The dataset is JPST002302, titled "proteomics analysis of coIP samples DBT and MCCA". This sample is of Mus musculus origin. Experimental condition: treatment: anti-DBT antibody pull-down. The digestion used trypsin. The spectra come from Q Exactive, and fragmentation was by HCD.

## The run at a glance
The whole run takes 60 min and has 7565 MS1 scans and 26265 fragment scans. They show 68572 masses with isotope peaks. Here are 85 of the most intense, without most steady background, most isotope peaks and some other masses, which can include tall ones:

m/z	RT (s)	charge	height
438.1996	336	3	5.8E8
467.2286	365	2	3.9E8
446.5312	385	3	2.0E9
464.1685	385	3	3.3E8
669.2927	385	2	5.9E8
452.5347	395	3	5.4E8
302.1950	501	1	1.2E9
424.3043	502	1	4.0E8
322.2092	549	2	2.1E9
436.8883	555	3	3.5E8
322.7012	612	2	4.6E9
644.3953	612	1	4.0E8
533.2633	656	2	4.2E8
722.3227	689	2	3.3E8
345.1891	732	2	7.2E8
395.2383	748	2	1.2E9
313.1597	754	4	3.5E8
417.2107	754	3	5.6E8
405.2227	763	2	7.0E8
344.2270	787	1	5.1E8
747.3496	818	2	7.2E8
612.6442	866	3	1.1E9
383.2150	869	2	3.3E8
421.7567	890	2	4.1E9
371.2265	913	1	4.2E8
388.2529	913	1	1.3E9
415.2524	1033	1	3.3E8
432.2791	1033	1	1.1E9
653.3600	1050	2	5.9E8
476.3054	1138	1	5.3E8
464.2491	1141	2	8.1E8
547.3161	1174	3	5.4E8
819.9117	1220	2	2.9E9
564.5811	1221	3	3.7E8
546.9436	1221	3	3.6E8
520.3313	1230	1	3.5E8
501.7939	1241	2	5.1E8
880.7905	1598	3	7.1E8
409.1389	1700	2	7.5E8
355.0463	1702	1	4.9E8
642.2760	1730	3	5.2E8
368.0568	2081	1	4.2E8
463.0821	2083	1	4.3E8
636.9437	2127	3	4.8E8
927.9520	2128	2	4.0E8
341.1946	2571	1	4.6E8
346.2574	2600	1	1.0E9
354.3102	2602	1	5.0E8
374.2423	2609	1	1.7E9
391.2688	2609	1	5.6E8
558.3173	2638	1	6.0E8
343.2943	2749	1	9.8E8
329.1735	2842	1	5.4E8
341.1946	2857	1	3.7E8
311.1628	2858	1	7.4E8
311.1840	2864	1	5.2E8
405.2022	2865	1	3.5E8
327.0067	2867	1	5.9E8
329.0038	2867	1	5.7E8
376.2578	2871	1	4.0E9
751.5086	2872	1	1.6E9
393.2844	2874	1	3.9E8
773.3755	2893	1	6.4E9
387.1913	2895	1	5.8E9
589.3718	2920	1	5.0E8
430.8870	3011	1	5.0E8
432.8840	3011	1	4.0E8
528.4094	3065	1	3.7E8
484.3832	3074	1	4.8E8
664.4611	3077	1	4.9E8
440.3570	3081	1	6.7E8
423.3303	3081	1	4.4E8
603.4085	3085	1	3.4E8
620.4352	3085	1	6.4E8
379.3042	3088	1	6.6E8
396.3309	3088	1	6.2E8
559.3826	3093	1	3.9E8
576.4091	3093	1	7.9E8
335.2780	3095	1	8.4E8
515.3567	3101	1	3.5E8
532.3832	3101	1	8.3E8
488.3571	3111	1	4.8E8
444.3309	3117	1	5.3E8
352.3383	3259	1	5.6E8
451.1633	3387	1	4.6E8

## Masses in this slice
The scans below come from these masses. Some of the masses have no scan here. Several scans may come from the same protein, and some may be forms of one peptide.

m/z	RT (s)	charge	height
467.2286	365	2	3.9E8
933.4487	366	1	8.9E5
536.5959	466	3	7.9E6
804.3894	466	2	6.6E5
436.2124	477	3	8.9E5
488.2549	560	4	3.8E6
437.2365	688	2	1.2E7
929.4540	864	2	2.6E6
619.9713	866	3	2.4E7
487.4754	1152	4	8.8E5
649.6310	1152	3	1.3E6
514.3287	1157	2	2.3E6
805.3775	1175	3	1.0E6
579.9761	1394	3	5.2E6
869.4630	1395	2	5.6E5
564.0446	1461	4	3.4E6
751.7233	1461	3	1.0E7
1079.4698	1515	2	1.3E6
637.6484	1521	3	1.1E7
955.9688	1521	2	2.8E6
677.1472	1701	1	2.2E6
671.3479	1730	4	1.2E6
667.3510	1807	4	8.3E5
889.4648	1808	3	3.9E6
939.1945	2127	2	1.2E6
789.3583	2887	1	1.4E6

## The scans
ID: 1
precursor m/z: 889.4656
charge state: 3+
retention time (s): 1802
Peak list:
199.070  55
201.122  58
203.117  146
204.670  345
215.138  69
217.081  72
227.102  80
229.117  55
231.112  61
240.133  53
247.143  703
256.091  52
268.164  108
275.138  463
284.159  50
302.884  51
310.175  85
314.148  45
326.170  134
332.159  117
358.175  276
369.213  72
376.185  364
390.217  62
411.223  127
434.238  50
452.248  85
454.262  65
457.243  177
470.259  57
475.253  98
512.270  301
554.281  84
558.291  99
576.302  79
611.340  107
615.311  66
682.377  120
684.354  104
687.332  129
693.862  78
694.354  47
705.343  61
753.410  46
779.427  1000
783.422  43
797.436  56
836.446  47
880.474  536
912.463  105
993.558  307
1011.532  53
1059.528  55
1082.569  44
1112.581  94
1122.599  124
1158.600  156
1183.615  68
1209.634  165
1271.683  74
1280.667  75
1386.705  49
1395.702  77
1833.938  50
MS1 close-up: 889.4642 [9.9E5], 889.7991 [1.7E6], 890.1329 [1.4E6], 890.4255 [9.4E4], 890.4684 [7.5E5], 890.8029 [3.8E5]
What each peak is: {"310.175": "y2 +YK", "411.223": "y3 +T", "512.270": "y4 +T", "611.340": "y5 +V", "682.377": "y6 +A", "779.427": "y7 +P", "390.217": "y7^2", "880.474": "y8 +T", "993.558": "y9 +L", "1122.599": "y10 +E", "1209.634": "y11 +S", "1280.667": "y12 +A", "1395.702": "y13 +D", "1833.938": "y17", "275.138": "b2 +[Delta:H(2)C(2)]-TF", "376.185": "b3 +T", "475.253": "b4 +V", "576.302": "b5 +T", "705.343": "b6 +E", "1059.528": "b9 +KPE", "1158.600": "b10 +V", "1271.683": "b11 +I", "1386.705": "b12 +D", "693.862": "b12^2", "358.175": "b3-18", "457.243": "b4-18", "558.291": "b5-18", "687.332": "b6-18", "247.143": "a2", "199.070": "internal SE-18", "201.122": "internal TV", "215.138": "internal LT", "217.081": "internal SE", "227.102": "internal PE", "229.117": "internal EV", "268.164": "internal PAV", "326.170": "internal PEV", "369.213": "internal TPAV", "454.262": "internal KPEV", "470.259": "internal PAVTT", "554.281": "internal PEVID"}
Assignment: [Delta:H(2)C(2)]-TFTVTEKPEVIDASELTPAVTTYK
Estimated confidence: 85%
Other possibilities: n/a

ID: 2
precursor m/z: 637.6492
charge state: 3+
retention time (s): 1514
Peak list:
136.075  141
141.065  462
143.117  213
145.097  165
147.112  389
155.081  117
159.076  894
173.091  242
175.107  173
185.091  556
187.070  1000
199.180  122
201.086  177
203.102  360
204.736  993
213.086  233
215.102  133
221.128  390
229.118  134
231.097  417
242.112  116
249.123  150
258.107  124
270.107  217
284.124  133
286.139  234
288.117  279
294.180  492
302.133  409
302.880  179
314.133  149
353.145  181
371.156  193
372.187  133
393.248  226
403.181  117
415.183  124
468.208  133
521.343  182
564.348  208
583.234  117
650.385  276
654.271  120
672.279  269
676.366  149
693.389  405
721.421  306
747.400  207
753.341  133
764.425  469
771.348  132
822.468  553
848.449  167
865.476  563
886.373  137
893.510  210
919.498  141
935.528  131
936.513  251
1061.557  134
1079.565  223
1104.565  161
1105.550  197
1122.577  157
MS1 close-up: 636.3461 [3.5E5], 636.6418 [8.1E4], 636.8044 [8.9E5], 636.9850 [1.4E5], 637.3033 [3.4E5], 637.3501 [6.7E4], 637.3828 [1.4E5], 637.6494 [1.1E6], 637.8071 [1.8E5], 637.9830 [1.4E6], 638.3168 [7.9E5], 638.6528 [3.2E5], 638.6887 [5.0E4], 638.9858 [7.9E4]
What each peak is: {"147.112": "y1 +K", "294.180": "y2 +F", "393.248": "y3 +V", "564.348": "y4 +K[Carbamyl]", "693.389": "y5 +E", "764.425": "y6 +A", "865.476": "y7 +T", "936.513": "y8 +A", "1122.577": "y10 +DA", "187.070": "b2 +GE", "288.117": "b3 +T", "676.366": "y5-17", "747.400": "y6-17", "848.449": "y7-17", "1104.565": "y10-18", "1105.550": "y10-17", "270.107": "b3-18", "371.156": "b4-18", "672.279": "b7-18", "771.348": "b8-18", "886.373": "b9-18", "159.076": "a2", "145.097": "internal AT-28", "155.081": "internal AT-18", "173.091": "internal AT", "175.107": "internal TT-28", "185.091": "internal TT-18", "201.086": "internal EA", "203.102": "internal TT", "213.086": "internal ET-18", "215.102": "internal VD", "231.097": "internal ET", "258.107": "internal DAA", "284.124": "internal TEA-18", "286.139": "internal AVD", "302.133": "internal TEA", "372.187": "internal AEK[Carbamyl]", "403.181": "internal TTEA", "415.183": "internal EAVD"}
Assignment: GETTTEAVDAATAEK[Carbamyl]VFK
Estimated confidence: 90%
Other possibilities: n/a

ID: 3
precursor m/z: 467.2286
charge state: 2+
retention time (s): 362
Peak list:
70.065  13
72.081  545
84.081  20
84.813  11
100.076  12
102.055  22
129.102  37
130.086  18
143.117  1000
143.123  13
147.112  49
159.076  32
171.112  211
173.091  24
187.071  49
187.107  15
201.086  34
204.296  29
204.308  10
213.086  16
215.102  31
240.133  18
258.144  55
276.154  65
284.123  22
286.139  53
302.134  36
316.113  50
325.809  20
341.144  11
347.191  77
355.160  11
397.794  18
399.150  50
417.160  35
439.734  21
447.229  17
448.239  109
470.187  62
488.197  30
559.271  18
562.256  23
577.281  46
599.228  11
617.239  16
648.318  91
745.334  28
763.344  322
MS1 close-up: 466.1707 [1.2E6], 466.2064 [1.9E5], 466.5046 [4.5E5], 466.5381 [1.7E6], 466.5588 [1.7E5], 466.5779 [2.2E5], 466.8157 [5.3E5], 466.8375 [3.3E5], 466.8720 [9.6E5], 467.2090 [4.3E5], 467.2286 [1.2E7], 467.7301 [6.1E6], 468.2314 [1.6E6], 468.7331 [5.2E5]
What each peak is: {"147.112": "y1 +K", "276.154": "y2 +E", "347.191": "y3 +A", "448.239": "y4 +T", "577.281": "y5 +E", "648.318": "y6 +A", "763.344": "y7 +D", "171.112": "b2 +AV", "286.139": "b3 +D", "129.102": "y1-18", "130.086": "y1-17", "559.271": "y5-18", "745.334": "y7-18", "143.117": "a2", "258.144": "a3", "159.076": "internal DA-28", "173.091": "internal TA", "187.071": "internal DA", "187.107": "internal VD-28", "201.086": "internal AE", "215.102": "internal VD", "284.123": "internal AET-18", "302.134": "internal AET", "316.113": "internal DAE", "417.160": "internal DAET", "72.081": "immonium V", "84.081": "immonium K-17", "102.055": "immonium E"}
Assignment: AVDAETAEK
Estimated confidence: 99%
Other possibilities: n/a

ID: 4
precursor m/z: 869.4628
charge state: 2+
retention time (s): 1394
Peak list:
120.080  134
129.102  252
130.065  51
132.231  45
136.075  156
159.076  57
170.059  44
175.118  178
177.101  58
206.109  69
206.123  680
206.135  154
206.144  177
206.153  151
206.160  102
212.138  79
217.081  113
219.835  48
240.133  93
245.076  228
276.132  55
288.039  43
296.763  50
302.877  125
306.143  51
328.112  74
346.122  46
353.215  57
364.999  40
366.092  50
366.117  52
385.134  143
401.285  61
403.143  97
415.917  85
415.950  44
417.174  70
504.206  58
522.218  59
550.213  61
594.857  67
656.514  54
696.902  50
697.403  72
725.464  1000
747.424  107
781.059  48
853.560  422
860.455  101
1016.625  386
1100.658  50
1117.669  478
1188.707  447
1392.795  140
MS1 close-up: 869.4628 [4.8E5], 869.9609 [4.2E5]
What each peak is: {"175.118": "y1 +R", "401.285": "y3 +II", "725.464": "y6 +PQV", "853.560": "y7 +K", "1016.625": "y8 +Y", "1117.669": "y9 +T", "1188.707": "y10 +A", "594.857": "y10^2", "1392.795": "y12 +GF", "696.902": "y12^2", "747.424": "y13^2 +T", "245.076": "b2 +DE", "346.122": "b3 +T", "403.143": "b4 +G", "550.213": "b5 +F", "328.112": "b3-18", "385.134": "b4-18", "217.081": "a2", "522.218": "a5", "860.455": "precursor-18^2", "159.076": "internal TG", "276.132": "internal GFA", "306.143": "internal TGF", "120.080": "immonium F", "136.075": "immonium Y", "697.403": "y12^2 iso1"}
Assignment: DETGFATYKPQVIIR
Estimated confidence: 99%
Other possibilities: n/a

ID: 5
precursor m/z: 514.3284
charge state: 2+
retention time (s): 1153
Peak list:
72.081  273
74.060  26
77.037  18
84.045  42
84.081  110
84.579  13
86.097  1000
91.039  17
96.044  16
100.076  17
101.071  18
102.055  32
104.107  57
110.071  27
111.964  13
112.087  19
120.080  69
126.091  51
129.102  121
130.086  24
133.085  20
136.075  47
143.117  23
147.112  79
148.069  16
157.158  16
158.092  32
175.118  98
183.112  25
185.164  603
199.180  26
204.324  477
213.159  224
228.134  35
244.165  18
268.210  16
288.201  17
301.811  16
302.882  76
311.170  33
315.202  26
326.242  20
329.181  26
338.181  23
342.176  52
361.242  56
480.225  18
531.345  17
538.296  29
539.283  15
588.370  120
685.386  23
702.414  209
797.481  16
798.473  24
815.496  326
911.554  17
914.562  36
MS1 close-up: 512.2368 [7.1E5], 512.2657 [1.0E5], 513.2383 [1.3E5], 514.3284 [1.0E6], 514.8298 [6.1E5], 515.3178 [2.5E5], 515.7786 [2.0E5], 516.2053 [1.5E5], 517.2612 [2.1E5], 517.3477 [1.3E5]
What each peak is: {"147.112": "y1 +K", "361.242": "y3 +TL", "531.345": "y4 +K[Acetyl]", "588.370": "y5 +G", "702.414": "y6 +N", "815.496": "y7 +I", "914.562": "y8 +V", "213.159": "b2 +LV", "326.242": "b3 +I", "129.102": "y1-18", "130.086": "y1-17", "685.386": "y6-17", "797.481": "y7-18", "798.473": "y7-17", "185.164": "a2", "228.134": "internal IN", "311.170": "internal GK[Acetyl]T-18", "329.181": "internal GK[Acetyl]T", "342.176": "internal NGK[Acetyl]", "72.081": "immonium V", "74.060": "immonium T", "84.081": "immonium K-17", "86.097": "immonium L/I", "126.091": "immonium K(ac)-17", "143.117": "immonium K(ac)"}
Assignment: LVINGK[Acetyl]TLK
Estimated confidence: 90%
Other possibilities: n/a

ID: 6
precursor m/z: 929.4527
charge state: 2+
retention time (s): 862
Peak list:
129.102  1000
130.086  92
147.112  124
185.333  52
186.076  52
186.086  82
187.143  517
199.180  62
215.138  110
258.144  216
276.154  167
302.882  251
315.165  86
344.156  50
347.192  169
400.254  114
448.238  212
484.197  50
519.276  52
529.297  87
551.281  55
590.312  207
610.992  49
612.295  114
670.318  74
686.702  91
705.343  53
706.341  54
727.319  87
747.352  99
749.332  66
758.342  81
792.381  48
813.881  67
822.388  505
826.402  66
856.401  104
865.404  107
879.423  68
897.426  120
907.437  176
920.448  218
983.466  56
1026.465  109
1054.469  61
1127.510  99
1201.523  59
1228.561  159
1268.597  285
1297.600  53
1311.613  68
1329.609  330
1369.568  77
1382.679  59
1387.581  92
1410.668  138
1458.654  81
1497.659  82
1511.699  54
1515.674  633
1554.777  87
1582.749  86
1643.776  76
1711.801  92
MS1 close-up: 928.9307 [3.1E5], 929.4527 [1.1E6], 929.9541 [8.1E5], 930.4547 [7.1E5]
What each peak is: {"147.112": "y1 +K", "276.154": "y2 +E", "347.192": "y3 +A", "448.238": "y4 +T", "519.276": "y5 +A", "590.312": "y6 +A", "727.319": "y7 +D[Cation:Na]", "897.426": "y9 +AV", "1026.465": "y10 +E", "1127.510": "y11 +T", "1228.561": "y12 +T", "1329.609": "y13 +T", "1458.654": "y14 +E", "1515.674": "y15 +G", "758.342": "y15^2", "1643.776": "y16 +K", "822.388": "y16^2", "215.138": "b2 +TL", "400.254": "b4 +KG", "529.297": "b5 +E", "1268.597": "b12", "670.318": "b13^2 +A", "1410.668": "b14 +A", "1582.749": "b16 +TA", "1711.801": "b17 +E", "856.401": "b17^2", "129.102": "y1-18", "130.086": "y1-17", "258.144": "y2-18", "879.423": "y9-18", "1497.659": "y15-18", "749.332": "y15-18^2", "813.881": "y16-17^2", "747.352": "b15-18^2", "187.143": "a2", "1382.679": "a14", "920.448": "precursor-18^2", "315.165": "internal KGE"}
Assignment: TLKGETTTEAVDAATAEK, carrying a sodium ion in place of a proton (+21.982 Da) at an undetermined site
Estimated confidence: 90%
Other possibilities: n/a

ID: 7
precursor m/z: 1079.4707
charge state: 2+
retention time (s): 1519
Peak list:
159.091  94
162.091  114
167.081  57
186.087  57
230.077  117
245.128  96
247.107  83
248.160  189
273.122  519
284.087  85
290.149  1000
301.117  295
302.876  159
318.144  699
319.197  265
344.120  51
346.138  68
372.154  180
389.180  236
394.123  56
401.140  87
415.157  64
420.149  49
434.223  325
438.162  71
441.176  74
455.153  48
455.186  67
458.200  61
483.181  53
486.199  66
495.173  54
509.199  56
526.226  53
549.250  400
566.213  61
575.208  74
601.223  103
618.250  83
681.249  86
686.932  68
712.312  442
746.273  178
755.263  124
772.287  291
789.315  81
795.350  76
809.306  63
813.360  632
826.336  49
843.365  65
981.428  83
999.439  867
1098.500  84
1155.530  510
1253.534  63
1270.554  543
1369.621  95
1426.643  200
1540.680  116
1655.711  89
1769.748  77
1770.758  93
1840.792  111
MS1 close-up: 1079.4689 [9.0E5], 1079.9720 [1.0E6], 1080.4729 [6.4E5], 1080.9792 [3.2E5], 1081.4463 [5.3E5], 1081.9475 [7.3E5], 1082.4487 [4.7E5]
What each peak is: {"248.160": "y2 +TK", "319.197": "y3 +A", "434.223": "y4 +D", "549.250": "y5 +D", "712.312": "y6 +Y", "813.360": "y7 +T", "999.439": "y8 +W", "1098.500": "y9 +V", "1155.530": "y10 +G", "1270.554": "y11 +D", "1369.621": "y12 +V", "1426.643": "y13 +G", "1540.680": "y14 +N", "1655.711": "y15 +D", "1769.748": "y16 +N", "1840.792": "y17 +A", "318.144": "b2 +[Delta:H(2)C(2)]-QY", "389.180": "b3 +A", "618.250": "b5 +ND", "789.315": "b7 +NG", "795.350": "y7-18", "981.428": "y8-18", "1253.534": "y11-17", "301.117": "b2-17", "372.154": "b3-17", "486.199": "b4-17", "601.223": "b5-17", "772.287": "b7-17", "290.149": "a2", "186.087": "internal AN", "230.077": "internal ND", "344.120": "internal NDN", "394.123": "internal YDD", "401.140": "internal NDNG", "415.157": "internal ANDN", "458.200": "internal DGVW", "495.173": "internal TYDD", "159.091": "immonium W", "1770.758": "y16 iso1"}
Assignment: [Delta:H(2)C(2)]-QYANDNGVDGVWTYDDATK
Estimated confidence: 50%
Other possibilities: n/a

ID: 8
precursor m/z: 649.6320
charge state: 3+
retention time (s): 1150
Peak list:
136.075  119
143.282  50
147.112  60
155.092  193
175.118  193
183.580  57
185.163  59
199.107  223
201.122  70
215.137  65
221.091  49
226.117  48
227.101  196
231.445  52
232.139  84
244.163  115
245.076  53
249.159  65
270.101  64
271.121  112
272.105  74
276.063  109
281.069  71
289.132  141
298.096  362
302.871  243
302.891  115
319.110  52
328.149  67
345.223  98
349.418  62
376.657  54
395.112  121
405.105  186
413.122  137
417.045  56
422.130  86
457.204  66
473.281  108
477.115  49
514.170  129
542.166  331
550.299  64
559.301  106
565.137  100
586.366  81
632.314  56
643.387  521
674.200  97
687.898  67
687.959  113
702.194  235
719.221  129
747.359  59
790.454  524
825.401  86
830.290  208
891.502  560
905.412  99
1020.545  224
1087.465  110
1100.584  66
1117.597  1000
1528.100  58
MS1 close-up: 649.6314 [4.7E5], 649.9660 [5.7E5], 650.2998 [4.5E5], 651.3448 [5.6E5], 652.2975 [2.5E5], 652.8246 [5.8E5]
What each peak is: {"175.118": "y1 +R", "232.139": "y2 +G", "345.223": "y3 +L", "473.281": "y4 +Q", "586.366": "y5 +L", "643.387": "y6 +G", "790.454": "y7 +F", "891.502": "y8 +T", "1020.545": "y9 +E", "1117.597": "y10 +P", "559.301": "y10^2", "825.401": "y14^2", "905.412": "y15^2 +C[Carbamidomethyl]", "298.096": "b2 +HC[Carbamidomethyl]", "413.122": "b3 +D", "542.166": "b4 +E", "702.194": "b5 +C[Carbamidomethyl]", "830.290": "b6 +K", "550.299": "y10-18^2", "395.112": "b3-18", "270.101": "a2", "514.170": "a4", "674.200": "a5", "199.107": "internal PE-28", "227.101": "internal PE", "245.076": "internal DE", "276.063": "internal C[Carbamidomethyl]D", "289.132": "internal C[Carbamidomethyl]K", "328.149": "internal PET", "405.105": "internal C[Carbamidomethyl]DE", "565.137": "internal C[Carbamidomethyl]DEC[Carbamidomethyl]"}
Assignment: HC[Carbamidomethyl]DEC[Carbamidomethyl]KPETFGLQLGR
Estimated confidence: 99%
Other possibilities: n/a

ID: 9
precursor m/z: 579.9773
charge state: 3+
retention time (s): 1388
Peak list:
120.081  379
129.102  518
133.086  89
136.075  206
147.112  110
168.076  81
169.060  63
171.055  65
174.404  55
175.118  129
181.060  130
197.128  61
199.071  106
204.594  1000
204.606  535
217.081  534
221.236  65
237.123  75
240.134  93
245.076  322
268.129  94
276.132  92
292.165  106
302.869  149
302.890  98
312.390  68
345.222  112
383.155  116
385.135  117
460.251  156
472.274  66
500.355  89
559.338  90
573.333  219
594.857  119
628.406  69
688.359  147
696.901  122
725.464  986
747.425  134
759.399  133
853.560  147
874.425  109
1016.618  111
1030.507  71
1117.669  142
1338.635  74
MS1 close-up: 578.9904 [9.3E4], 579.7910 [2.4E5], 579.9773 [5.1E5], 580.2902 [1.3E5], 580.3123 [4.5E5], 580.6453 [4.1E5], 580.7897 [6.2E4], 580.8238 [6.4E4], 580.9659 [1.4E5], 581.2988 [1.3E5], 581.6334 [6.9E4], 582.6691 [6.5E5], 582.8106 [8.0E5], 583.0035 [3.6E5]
The same neutral mass as scan 4, at another charge and at about the same time. The peaks in common include scan 4's y1, y6, y7, y8, y9, y10^2, y12^2 and y13^2.
What each peak is: {"175.118": "y1 +R", "500.355": "y4 +VII", "628.406": "y5 +Q", "725.464": "y6 +P", "853.560": "y7 +K", "1016.618": "y8 +Y", "1117.669": "y9 +T", "559.338": "y9^2", "594.857": "y10^2 +A", "696.901": "y12^2 +GF", "747.425": "y13^2 +T", "245.076": "b2 +DE", "385.135": "b4-18", "217.081": "a2", "276.132": "internal GFA", "292.165": "internal YK", "120.081": "immonium F", "136.075": "immonium Y"}
Assignment: DETGFATYKPQVIIR
Estimated confidence: 99%
Other possibilities: n/a

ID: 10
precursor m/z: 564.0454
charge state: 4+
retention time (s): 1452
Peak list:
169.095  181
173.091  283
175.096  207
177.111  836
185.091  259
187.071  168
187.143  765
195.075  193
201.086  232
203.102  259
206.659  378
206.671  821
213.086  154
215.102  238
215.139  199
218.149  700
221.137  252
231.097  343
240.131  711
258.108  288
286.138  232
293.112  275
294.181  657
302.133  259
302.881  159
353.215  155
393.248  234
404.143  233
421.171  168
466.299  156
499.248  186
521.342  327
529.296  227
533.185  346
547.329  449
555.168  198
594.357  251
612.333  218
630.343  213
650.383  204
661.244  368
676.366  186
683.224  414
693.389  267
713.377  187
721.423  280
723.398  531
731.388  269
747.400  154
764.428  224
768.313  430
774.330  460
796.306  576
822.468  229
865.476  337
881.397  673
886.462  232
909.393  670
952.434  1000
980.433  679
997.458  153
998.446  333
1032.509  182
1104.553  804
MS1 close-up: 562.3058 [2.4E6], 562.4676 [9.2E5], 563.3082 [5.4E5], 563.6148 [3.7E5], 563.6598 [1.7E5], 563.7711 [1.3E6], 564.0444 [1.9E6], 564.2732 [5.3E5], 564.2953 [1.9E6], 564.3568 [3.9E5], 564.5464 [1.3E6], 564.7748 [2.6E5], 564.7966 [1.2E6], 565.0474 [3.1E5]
Compared with scan 2, this peptide measures about 342.23 Da heavier. Shared peaks include scan 2's y2, y3, y5, y6 and y7. Moved by the same mass: that scan's b2 to 529.296 (b5 here), b3 to 630.343 (b6 here).
What each peak is: {"294.181": "y2 +FK", "393.248": "y3 +V", "693.389": "y5 +EK[Carbamyl]", "764.428": "y6 +A", "865.476": "y7 +T", "215.139": "b2 +TL", "529.296": "b5 +KGE", "630.343": "b6 +T", "731.388": "b7 +T", "1032.509": "b10 +TEA", "676.366": "y5-17", "747.400": "y6-17", "1104.553": "y10-18", "612.333": "b6-18", "713.377": "b7-18", "187.143": "a2", "258.108": "internal DAA", "286.138": "internal AVD", "302.133": "internal TEA"}
Assignment: TLKGETTTEAVDAATAEK[Carbamyl]VFK
Estimated confidence: 85%
Other possibilities: n/a

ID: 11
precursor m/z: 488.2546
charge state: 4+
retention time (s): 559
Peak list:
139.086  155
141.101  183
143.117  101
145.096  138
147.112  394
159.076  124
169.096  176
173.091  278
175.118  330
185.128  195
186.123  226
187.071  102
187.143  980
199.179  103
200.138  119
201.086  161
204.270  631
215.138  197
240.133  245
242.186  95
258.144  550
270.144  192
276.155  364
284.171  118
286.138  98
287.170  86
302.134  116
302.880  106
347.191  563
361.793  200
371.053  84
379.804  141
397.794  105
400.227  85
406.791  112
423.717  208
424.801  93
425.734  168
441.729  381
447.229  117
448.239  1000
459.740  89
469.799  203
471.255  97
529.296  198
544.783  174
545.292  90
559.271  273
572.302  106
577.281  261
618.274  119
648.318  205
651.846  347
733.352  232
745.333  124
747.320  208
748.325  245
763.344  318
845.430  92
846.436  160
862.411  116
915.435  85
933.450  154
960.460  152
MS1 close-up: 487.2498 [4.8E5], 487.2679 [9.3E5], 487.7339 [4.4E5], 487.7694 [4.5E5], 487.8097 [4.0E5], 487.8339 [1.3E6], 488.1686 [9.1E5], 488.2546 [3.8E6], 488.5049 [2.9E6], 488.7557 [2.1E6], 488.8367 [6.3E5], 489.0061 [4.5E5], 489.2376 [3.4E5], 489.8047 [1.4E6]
Compared with scan 3, the neutral mass is about 1016.55 Da heavier. Shared peaks include scan 3's y1, y2, y3, y4, y5, y6 and y7.
What each peak is: {"147.112": "y1 +K", "276.155": "y2 +E", "347.191": "y3 +A", "448.239": "y4 +T", "577.281": "y5 +E", "648.318": "y6 +A", "763.344": "y7 +D", "862.411": "y8 +V", "933.450": "y9 +A", "215.138": "b2 +TL", "529.296": "b5 +KGE", "651.846": "b12^2", "258.144": "y2-18", "559.271": "y5-18", "745.333": "y7-18", "915.435": "y9-18", "187.143": "a2", "145.096": "internal TA-28", "159.076": "internal GE-28", "173.091": "internal TA", "186.123": "internal KG", "187.071": "internal GE", "201.086": "internal AE", "242.186": "internal LK", "286.138": "internal AVD", "287.170": "internal TK[Carbamidomethyl]", "302.134": "internal AET", "471.255": "internal K[Carbamidomethyl]AVD"}
Assignment: TLKGETTTK[Carbamidomethyl]AVDAETAEK
Estimated confidence: 65%
Other possibilities: n/a

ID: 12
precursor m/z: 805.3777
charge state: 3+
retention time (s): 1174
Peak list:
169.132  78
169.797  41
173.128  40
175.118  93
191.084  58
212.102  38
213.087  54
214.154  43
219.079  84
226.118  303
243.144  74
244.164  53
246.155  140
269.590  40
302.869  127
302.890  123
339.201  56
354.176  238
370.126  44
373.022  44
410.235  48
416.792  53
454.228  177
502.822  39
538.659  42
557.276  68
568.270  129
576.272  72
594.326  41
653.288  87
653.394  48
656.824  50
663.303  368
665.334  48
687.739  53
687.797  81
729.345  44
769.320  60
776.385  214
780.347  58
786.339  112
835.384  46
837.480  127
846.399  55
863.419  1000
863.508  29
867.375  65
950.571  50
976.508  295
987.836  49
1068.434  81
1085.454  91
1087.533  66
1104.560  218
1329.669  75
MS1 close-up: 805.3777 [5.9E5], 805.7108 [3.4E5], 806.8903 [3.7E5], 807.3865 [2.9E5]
What each peak is: {"175.118": "y1 +R", "246.155": "y2 +A", "576.272": "y5 +NSE", "663.303": "y6 +S", "776.385": "y7 +I", "863.419": "y8 +S", "976.508": "y9 +I", "1104.560": "y10 +Q", "1329.669": "y12 +PQ", "665.334": "y12^2", "219.079": "b2 +M[Oxidation]A", "557.276": "b5 +PQL", "786.339": "b7 +DN", "1085.454": "b10 +PDS", "846.399": "y8-17", "1087.533": "y10-17", "656.824": "y12-17^2", "769.320": "b7-17", "1068.434": "b10-17", "191.084": "a2", "212.102": "internal NP", "213.087": "internal PD", "226.118": "internal PQ", "339.201": "internal PQL", "354.176": "internal PQQ", "410.235": "internal APQL", "454.228": "internal PQLD", "568.270": "internal PQLDN", "653.288": "internal PDSPQQ"}
Assignment: M[Oxidation]APQLDNPDSPQQISISNSEAR
Estimated confidence: 99%
Other possibilities: n/a

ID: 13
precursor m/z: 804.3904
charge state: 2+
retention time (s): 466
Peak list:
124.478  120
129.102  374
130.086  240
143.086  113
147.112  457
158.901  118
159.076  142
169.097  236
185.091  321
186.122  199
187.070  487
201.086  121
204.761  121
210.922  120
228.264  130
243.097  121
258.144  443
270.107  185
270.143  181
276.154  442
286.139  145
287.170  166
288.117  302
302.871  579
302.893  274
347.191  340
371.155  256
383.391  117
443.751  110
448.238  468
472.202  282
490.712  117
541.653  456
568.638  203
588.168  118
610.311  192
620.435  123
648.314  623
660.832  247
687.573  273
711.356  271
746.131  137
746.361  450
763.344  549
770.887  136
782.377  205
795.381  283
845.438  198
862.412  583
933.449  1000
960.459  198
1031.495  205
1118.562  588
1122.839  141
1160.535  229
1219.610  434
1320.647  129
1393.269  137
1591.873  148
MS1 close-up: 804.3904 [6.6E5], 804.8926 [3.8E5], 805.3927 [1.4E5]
Against scan 3, this peptide measures about 674.32 Da heavier. Shared peaks include that scan's y1, y2, y3, y4, y6 and y7. Shifted by that mass: scan 3's b2 to 845.438 (b8 here), b3 to 960.459 (b9 here).
What each peak is: {"147.112": "y1 +K", "276.154": "y2 +E", "347.191": "y3 +A", "448.238": "y4 +T", "648.314": "y6 +AE", "763.344": "y7 +D", "862.412": "y8 +V", "933.449": "y9 +A", "1118.562": "y10 +K[Carbamidomethyl]", "1219.610": "y11 +T", "610.311": "y11^2", "1320.647": "y12 +T", "660.832": "y12^2", "711.356": "y13^2 +T", "187.070": "b2 +GE", "288.117": "b3 +T", "746.361": "b7", "845.438": "b8 +V", "960.459": "b9 +D", "1031.495": "b10 +A", "1160.535": "b11 +E", "129.102": "y1-18", "130.086": "y1-17", "258.144": "y2-18", "270.107": "b3-18", "371.155": "b4-18", "472.202": "b5-18", "159.076": "a2", "795.381": "precursor-18^2", "201.086": "internal AE", "286.139": "internal AVD", "287.170": "internal TK[Carbamidomethyl]"}
Assignment: GETTTK[Carbamidomethyl]AVDAETAEK
Estimated confidence: 90%
Other possibilities: n/a

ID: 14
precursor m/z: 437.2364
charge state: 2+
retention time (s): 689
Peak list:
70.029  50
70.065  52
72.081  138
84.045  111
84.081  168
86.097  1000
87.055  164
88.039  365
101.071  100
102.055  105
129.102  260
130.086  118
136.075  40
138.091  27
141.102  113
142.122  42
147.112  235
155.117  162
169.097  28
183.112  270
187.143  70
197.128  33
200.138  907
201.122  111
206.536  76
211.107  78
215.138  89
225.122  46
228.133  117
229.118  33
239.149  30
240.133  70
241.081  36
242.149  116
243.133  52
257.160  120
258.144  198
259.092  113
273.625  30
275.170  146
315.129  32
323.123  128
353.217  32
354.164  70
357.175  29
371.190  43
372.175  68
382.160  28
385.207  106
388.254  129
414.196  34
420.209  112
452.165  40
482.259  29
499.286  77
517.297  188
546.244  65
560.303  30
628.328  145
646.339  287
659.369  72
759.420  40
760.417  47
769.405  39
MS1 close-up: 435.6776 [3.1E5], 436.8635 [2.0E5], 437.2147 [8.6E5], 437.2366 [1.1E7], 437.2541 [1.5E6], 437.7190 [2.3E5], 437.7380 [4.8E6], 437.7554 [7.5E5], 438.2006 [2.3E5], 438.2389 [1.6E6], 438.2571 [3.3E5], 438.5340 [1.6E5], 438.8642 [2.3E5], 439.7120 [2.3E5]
What each peak is: {"147.112": "y1 +K", "275.170": "y2 +Q", "388.254": "y3 +L", "517.297": "y4 +E", "646.339": "y5 +E", "759.420": "y6 +L", "228.133": "b2 +NL", "357.175": "b3 +E", "129.102": "y1-18", "130.086": "y1-17", "257.160": "y2-18", "258.144": "y2-17", "499.286": "y4-18", "628.328": "y5-18", "211.107": "b2-17", "87.055": "a1", "200.138": "a2", "215.138": "internal LE-28", "225.122": "internal LE-18", "241.081": "internal EE-18", "242.149": "internal LQ", "243.133": "internal LE", "259.092": "internal EE", "354.164": "internal LEE-18", "371.190": "internal ELQ", "372.175": "internal LEE", "84.045": "immonium E-18", "84.081": "immonium K-17", "86.097": "immonium L/I", "101.071": "immonium Q", "102.055": "immonium E"}
Assignment: NLEELQK
Estimated confidence: 99%
Other possibilities: n/a

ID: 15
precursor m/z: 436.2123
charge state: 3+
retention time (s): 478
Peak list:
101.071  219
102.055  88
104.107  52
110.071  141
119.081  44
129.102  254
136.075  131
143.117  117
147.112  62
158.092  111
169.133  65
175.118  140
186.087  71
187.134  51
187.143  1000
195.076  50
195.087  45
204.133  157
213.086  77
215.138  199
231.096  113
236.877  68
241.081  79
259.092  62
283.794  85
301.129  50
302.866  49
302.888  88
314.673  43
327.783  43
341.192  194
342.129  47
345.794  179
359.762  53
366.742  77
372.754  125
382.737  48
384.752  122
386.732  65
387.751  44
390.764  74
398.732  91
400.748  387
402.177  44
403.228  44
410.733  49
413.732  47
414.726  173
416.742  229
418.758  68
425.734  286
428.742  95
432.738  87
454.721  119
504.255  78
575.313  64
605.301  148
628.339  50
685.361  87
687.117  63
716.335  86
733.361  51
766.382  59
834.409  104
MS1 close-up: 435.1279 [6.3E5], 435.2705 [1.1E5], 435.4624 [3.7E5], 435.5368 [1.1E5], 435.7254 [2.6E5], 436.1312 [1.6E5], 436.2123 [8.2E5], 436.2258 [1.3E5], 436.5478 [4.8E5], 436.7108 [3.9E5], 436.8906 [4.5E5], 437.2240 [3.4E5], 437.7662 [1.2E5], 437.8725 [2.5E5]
What each peak is: {"147.112": "y1 +K", "204.133": "y2 +G", "341.192": "y3 +H", "504.255": "y4 +Y", "605.301": "y5 +T", "733.361": "y6 +Q", "834.409": "y7 +T", "215.138": "b2 +TL", "129.102": "y1-18", "716.335": "y6-17", "187.143": "a2", "402.177": "internal TYH", "101.071": "immonium Q", "102.055": "immonium E", "110.071": "immonium H", "136.075": "immonium Y"}
Assignment: TLEETQTYHGK
Estimated confidence: 99%
Other possibilities: n/a

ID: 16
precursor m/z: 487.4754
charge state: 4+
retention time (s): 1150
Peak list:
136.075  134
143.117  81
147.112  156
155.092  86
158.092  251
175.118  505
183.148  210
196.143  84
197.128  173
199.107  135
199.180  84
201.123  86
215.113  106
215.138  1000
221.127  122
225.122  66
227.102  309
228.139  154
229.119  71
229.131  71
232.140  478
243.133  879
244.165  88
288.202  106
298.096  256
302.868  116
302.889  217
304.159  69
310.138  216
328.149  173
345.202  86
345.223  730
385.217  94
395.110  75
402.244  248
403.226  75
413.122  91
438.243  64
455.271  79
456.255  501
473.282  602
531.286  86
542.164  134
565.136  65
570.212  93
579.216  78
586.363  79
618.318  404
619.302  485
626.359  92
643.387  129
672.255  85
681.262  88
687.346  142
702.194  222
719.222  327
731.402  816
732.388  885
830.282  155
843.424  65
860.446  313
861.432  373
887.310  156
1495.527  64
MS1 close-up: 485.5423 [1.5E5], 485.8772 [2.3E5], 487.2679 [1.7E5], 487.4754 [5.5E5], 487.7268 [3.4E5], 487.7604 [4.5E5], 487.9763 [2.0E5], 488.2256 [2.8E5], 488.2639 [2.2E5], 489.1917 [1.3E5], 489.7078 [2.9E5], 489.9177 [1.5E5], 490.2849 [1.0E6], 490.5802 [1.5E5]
The same neutral mass as scan 8, in a different charge state and at about the same time. Recurring here: scan 8's b5, b6, y1, y2, y3, y4, y5 and y6.
What each peak is: {"175.118": "y1 +R", "232.140": "y2 +G", "345.223": "y3 +L", "473.282": "y4 +Q", "586.363": "y5 +L", "643.387": "y6 +G", "298.096": "b2 +HC[Carbamidomethyl]", "413.122": "b3 +D", "542.164": "b4 +E", "702.194": "b5 +C[Carbamidomethyl]", "830.282": "b6 +K", "579.216": "b9^2 +PET", "681.262": "b11^2 +FG", "158.092": "y1-17", "215.113": "y2-17", "455.271": "y4-18", "456.255": "y4-17", "626.359": "y6-17", "395.110": "b3-18", "570.212": "b9-18^2", "672.255": "b11-18^2", "310.138": "internal PET-18", "328.149": "internal PET", "565.136": "internal C[Carbamidomethyl]DEC[Carbamidomethyl]"}
Assignment: HC[Carbamidomethyl]DEC[Carbamidomethyl]KPETFGLQLGR
Estimated confidence: 99%
Other possibilities: n/a

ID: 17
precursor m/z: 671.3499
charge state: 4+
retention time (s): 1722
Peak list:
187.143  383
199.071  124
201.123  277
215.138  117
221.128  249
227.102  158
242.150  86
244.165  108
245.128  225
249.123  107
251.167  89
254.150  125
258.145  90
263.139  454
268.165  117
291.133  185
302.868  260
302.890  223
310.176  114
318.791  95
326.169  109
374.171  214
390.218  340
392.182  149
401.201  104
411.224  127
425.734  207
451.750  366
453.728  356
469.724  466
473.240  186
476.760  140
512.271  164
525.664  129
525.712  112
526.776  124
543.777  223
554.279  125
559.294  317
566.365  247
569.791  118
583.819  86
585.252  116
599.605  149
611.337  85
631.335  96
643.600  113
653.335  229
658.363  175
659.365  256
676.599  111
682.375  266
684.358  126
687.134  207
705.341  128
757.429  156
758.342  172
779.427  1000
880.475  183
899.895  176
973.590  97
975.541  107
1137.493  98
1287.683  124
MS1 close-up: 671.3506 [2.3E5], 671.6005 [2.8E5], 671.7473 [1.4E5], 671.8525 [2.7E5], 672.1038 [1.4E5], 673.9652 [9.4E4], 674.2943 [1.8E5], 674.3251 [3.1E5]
What each peak is: {"310.176": "y2 +YK", "411.224": "y3 +T", "512.271": "y4 +T", "611.337": "y5 +V", "682.375": "y6 +A", "779.427": "y7 +P", "390.218": "y7^2", "880.475": "y8 +T", "291.133": "b2 +[Acetyl]-TF", "392.182": "b3 +T", "1287.683": "b11", "975.541": "y9-18", "374.171": "b3-18", "473.240": "b4-18", "263.139": "a2", "268.165": "internal PAV", "326.169": "internal PEV", "401.201": "internal ASEL", "554.279": "internal PEVID"}
Assignment: [Acetyl]-TFTVTEKPEVIDASELTPAVTTYK
Estimated confidence: 40%
Other possibilities: n/a

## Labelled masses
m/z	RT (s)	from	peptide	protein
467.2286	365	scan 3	AVDAETAEK	spg of Streptococcus sp., a contaminant
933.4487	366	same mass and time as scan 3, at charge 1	AVDAETAEK	spg of Streptococcus sp., a contaminant
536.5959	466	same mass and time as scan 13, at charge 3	GETTTK[Carbamidomethyl]AVDAETAEK	spg of Streptococcus sp., a contaminant
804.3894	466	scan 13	GETTTK[Carbamidomethyl]AVDAETAEK	spg of Streptococcus sp., a contaminant
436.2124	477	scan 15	TLEETQTYHGK	Myom1
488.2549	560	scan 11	TLKGETTTK[Carbamidomethyl]AVDAETAEK (uncertain)	spg of Streptococcus sp., a contaminant, if the peptide is right
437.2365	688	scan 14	NLEELQK	Lama2 (or a close relative)
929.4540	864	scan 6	TLKGETTTEAVDAATAEK with a sodium ion in place of a proton (+21.982 Da) (unlocalised)	spg of Streptococcus sp., a contaminant
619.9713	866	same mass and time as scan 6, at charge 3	TLKGETTTEAVDAATAEK and a sodium ion in place of a proton (+21.982 Da), position not fixed by the fragments	spg of Streptococcus sp., a contaminant
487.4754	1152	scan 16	HC[Carbamidomethyl]DEC[Carbamidomethyl]KPETFGLQLGR	Lama2
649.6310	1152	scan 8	HC[Carbamidomethyl]DEC[Carbamidomethyl]KPETFGLQLGR	Lama2
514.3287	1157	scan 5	LVINGK[Acetyl]TLK	spg of Streptococcus sp., a contaminant
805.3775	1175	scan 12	M[Oxidation]APQLDNPDSPQQISISNSEAR	Lama2
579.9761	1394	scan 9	DETGFATYKPQVIIR	Lama2
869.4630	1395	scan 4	DETGFATYKPQVIIR	Lama2
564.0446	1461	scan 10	TLKGETTTEAVDAATAEK[Carbamyl]VFK	spg of Streptococcus sp., a contaminant
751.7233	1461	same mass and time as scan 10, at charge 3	TLKGETTTEAVDAATAEK[Carbamyl]VFK	spg of Streptococcus sp., a contaminant
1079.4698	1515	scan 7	[Delta:H(2)C(2)]-QYANDNGVDGVWTYDDATK (uncertain)	spg of Streptococcus sp., a contaminant, if the peptide is right
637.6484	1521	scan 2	GETTTEAVDAATAEK[Carbamyl]VFK	spg of Streptococcus sp., a contaminant
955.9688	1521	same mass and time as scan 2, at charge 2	GETTTEAVDAATAEK[Carbamyl]VFK	spg of Streptococcus sp., a contaminant
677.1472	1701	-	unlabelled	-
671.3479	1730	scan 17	[Acetyl]-TFTVTEKPEVIDASELTPAVTTYK (only a guess)	spg of Streptococcus sp., a contaminant, if the peptide is right
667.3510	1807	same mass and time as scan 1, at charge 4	[Delta:H(2)C(2)]-TFTVTEKPEVIDASELTPAVTTYK	spg of Streptococcus sp., a contaminant
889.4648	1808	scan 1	[Delta:H(2)C(2)]-TFTVTEKPEVIDASELTPAVTTYK	spg of Streptococcus sp., a contaminant
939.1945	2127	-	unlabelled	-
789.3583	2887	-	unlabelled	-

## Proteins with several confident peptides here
- Scans 1, 2, 3, 5, 6, 10 and 13: 7 peptides of Immunoglobulin G-binding protein G (spg, P06654, Streptococcus sp.), a common contaminant. These scans cover residues 237-257 and 277-324 of its 448 residues. Scans 7, 11 and 17 may belong here too.
- Scans 4, 8, 9, 12, 14 and 16: 4 peptides of Laminin subunit alpha-2 (Lama2, Q60675). These scans cover residues 550-571, 943-958, 1259-1273 and 1709-1715 of its 3118 residues. 1 of the peptides could also come from a close relative.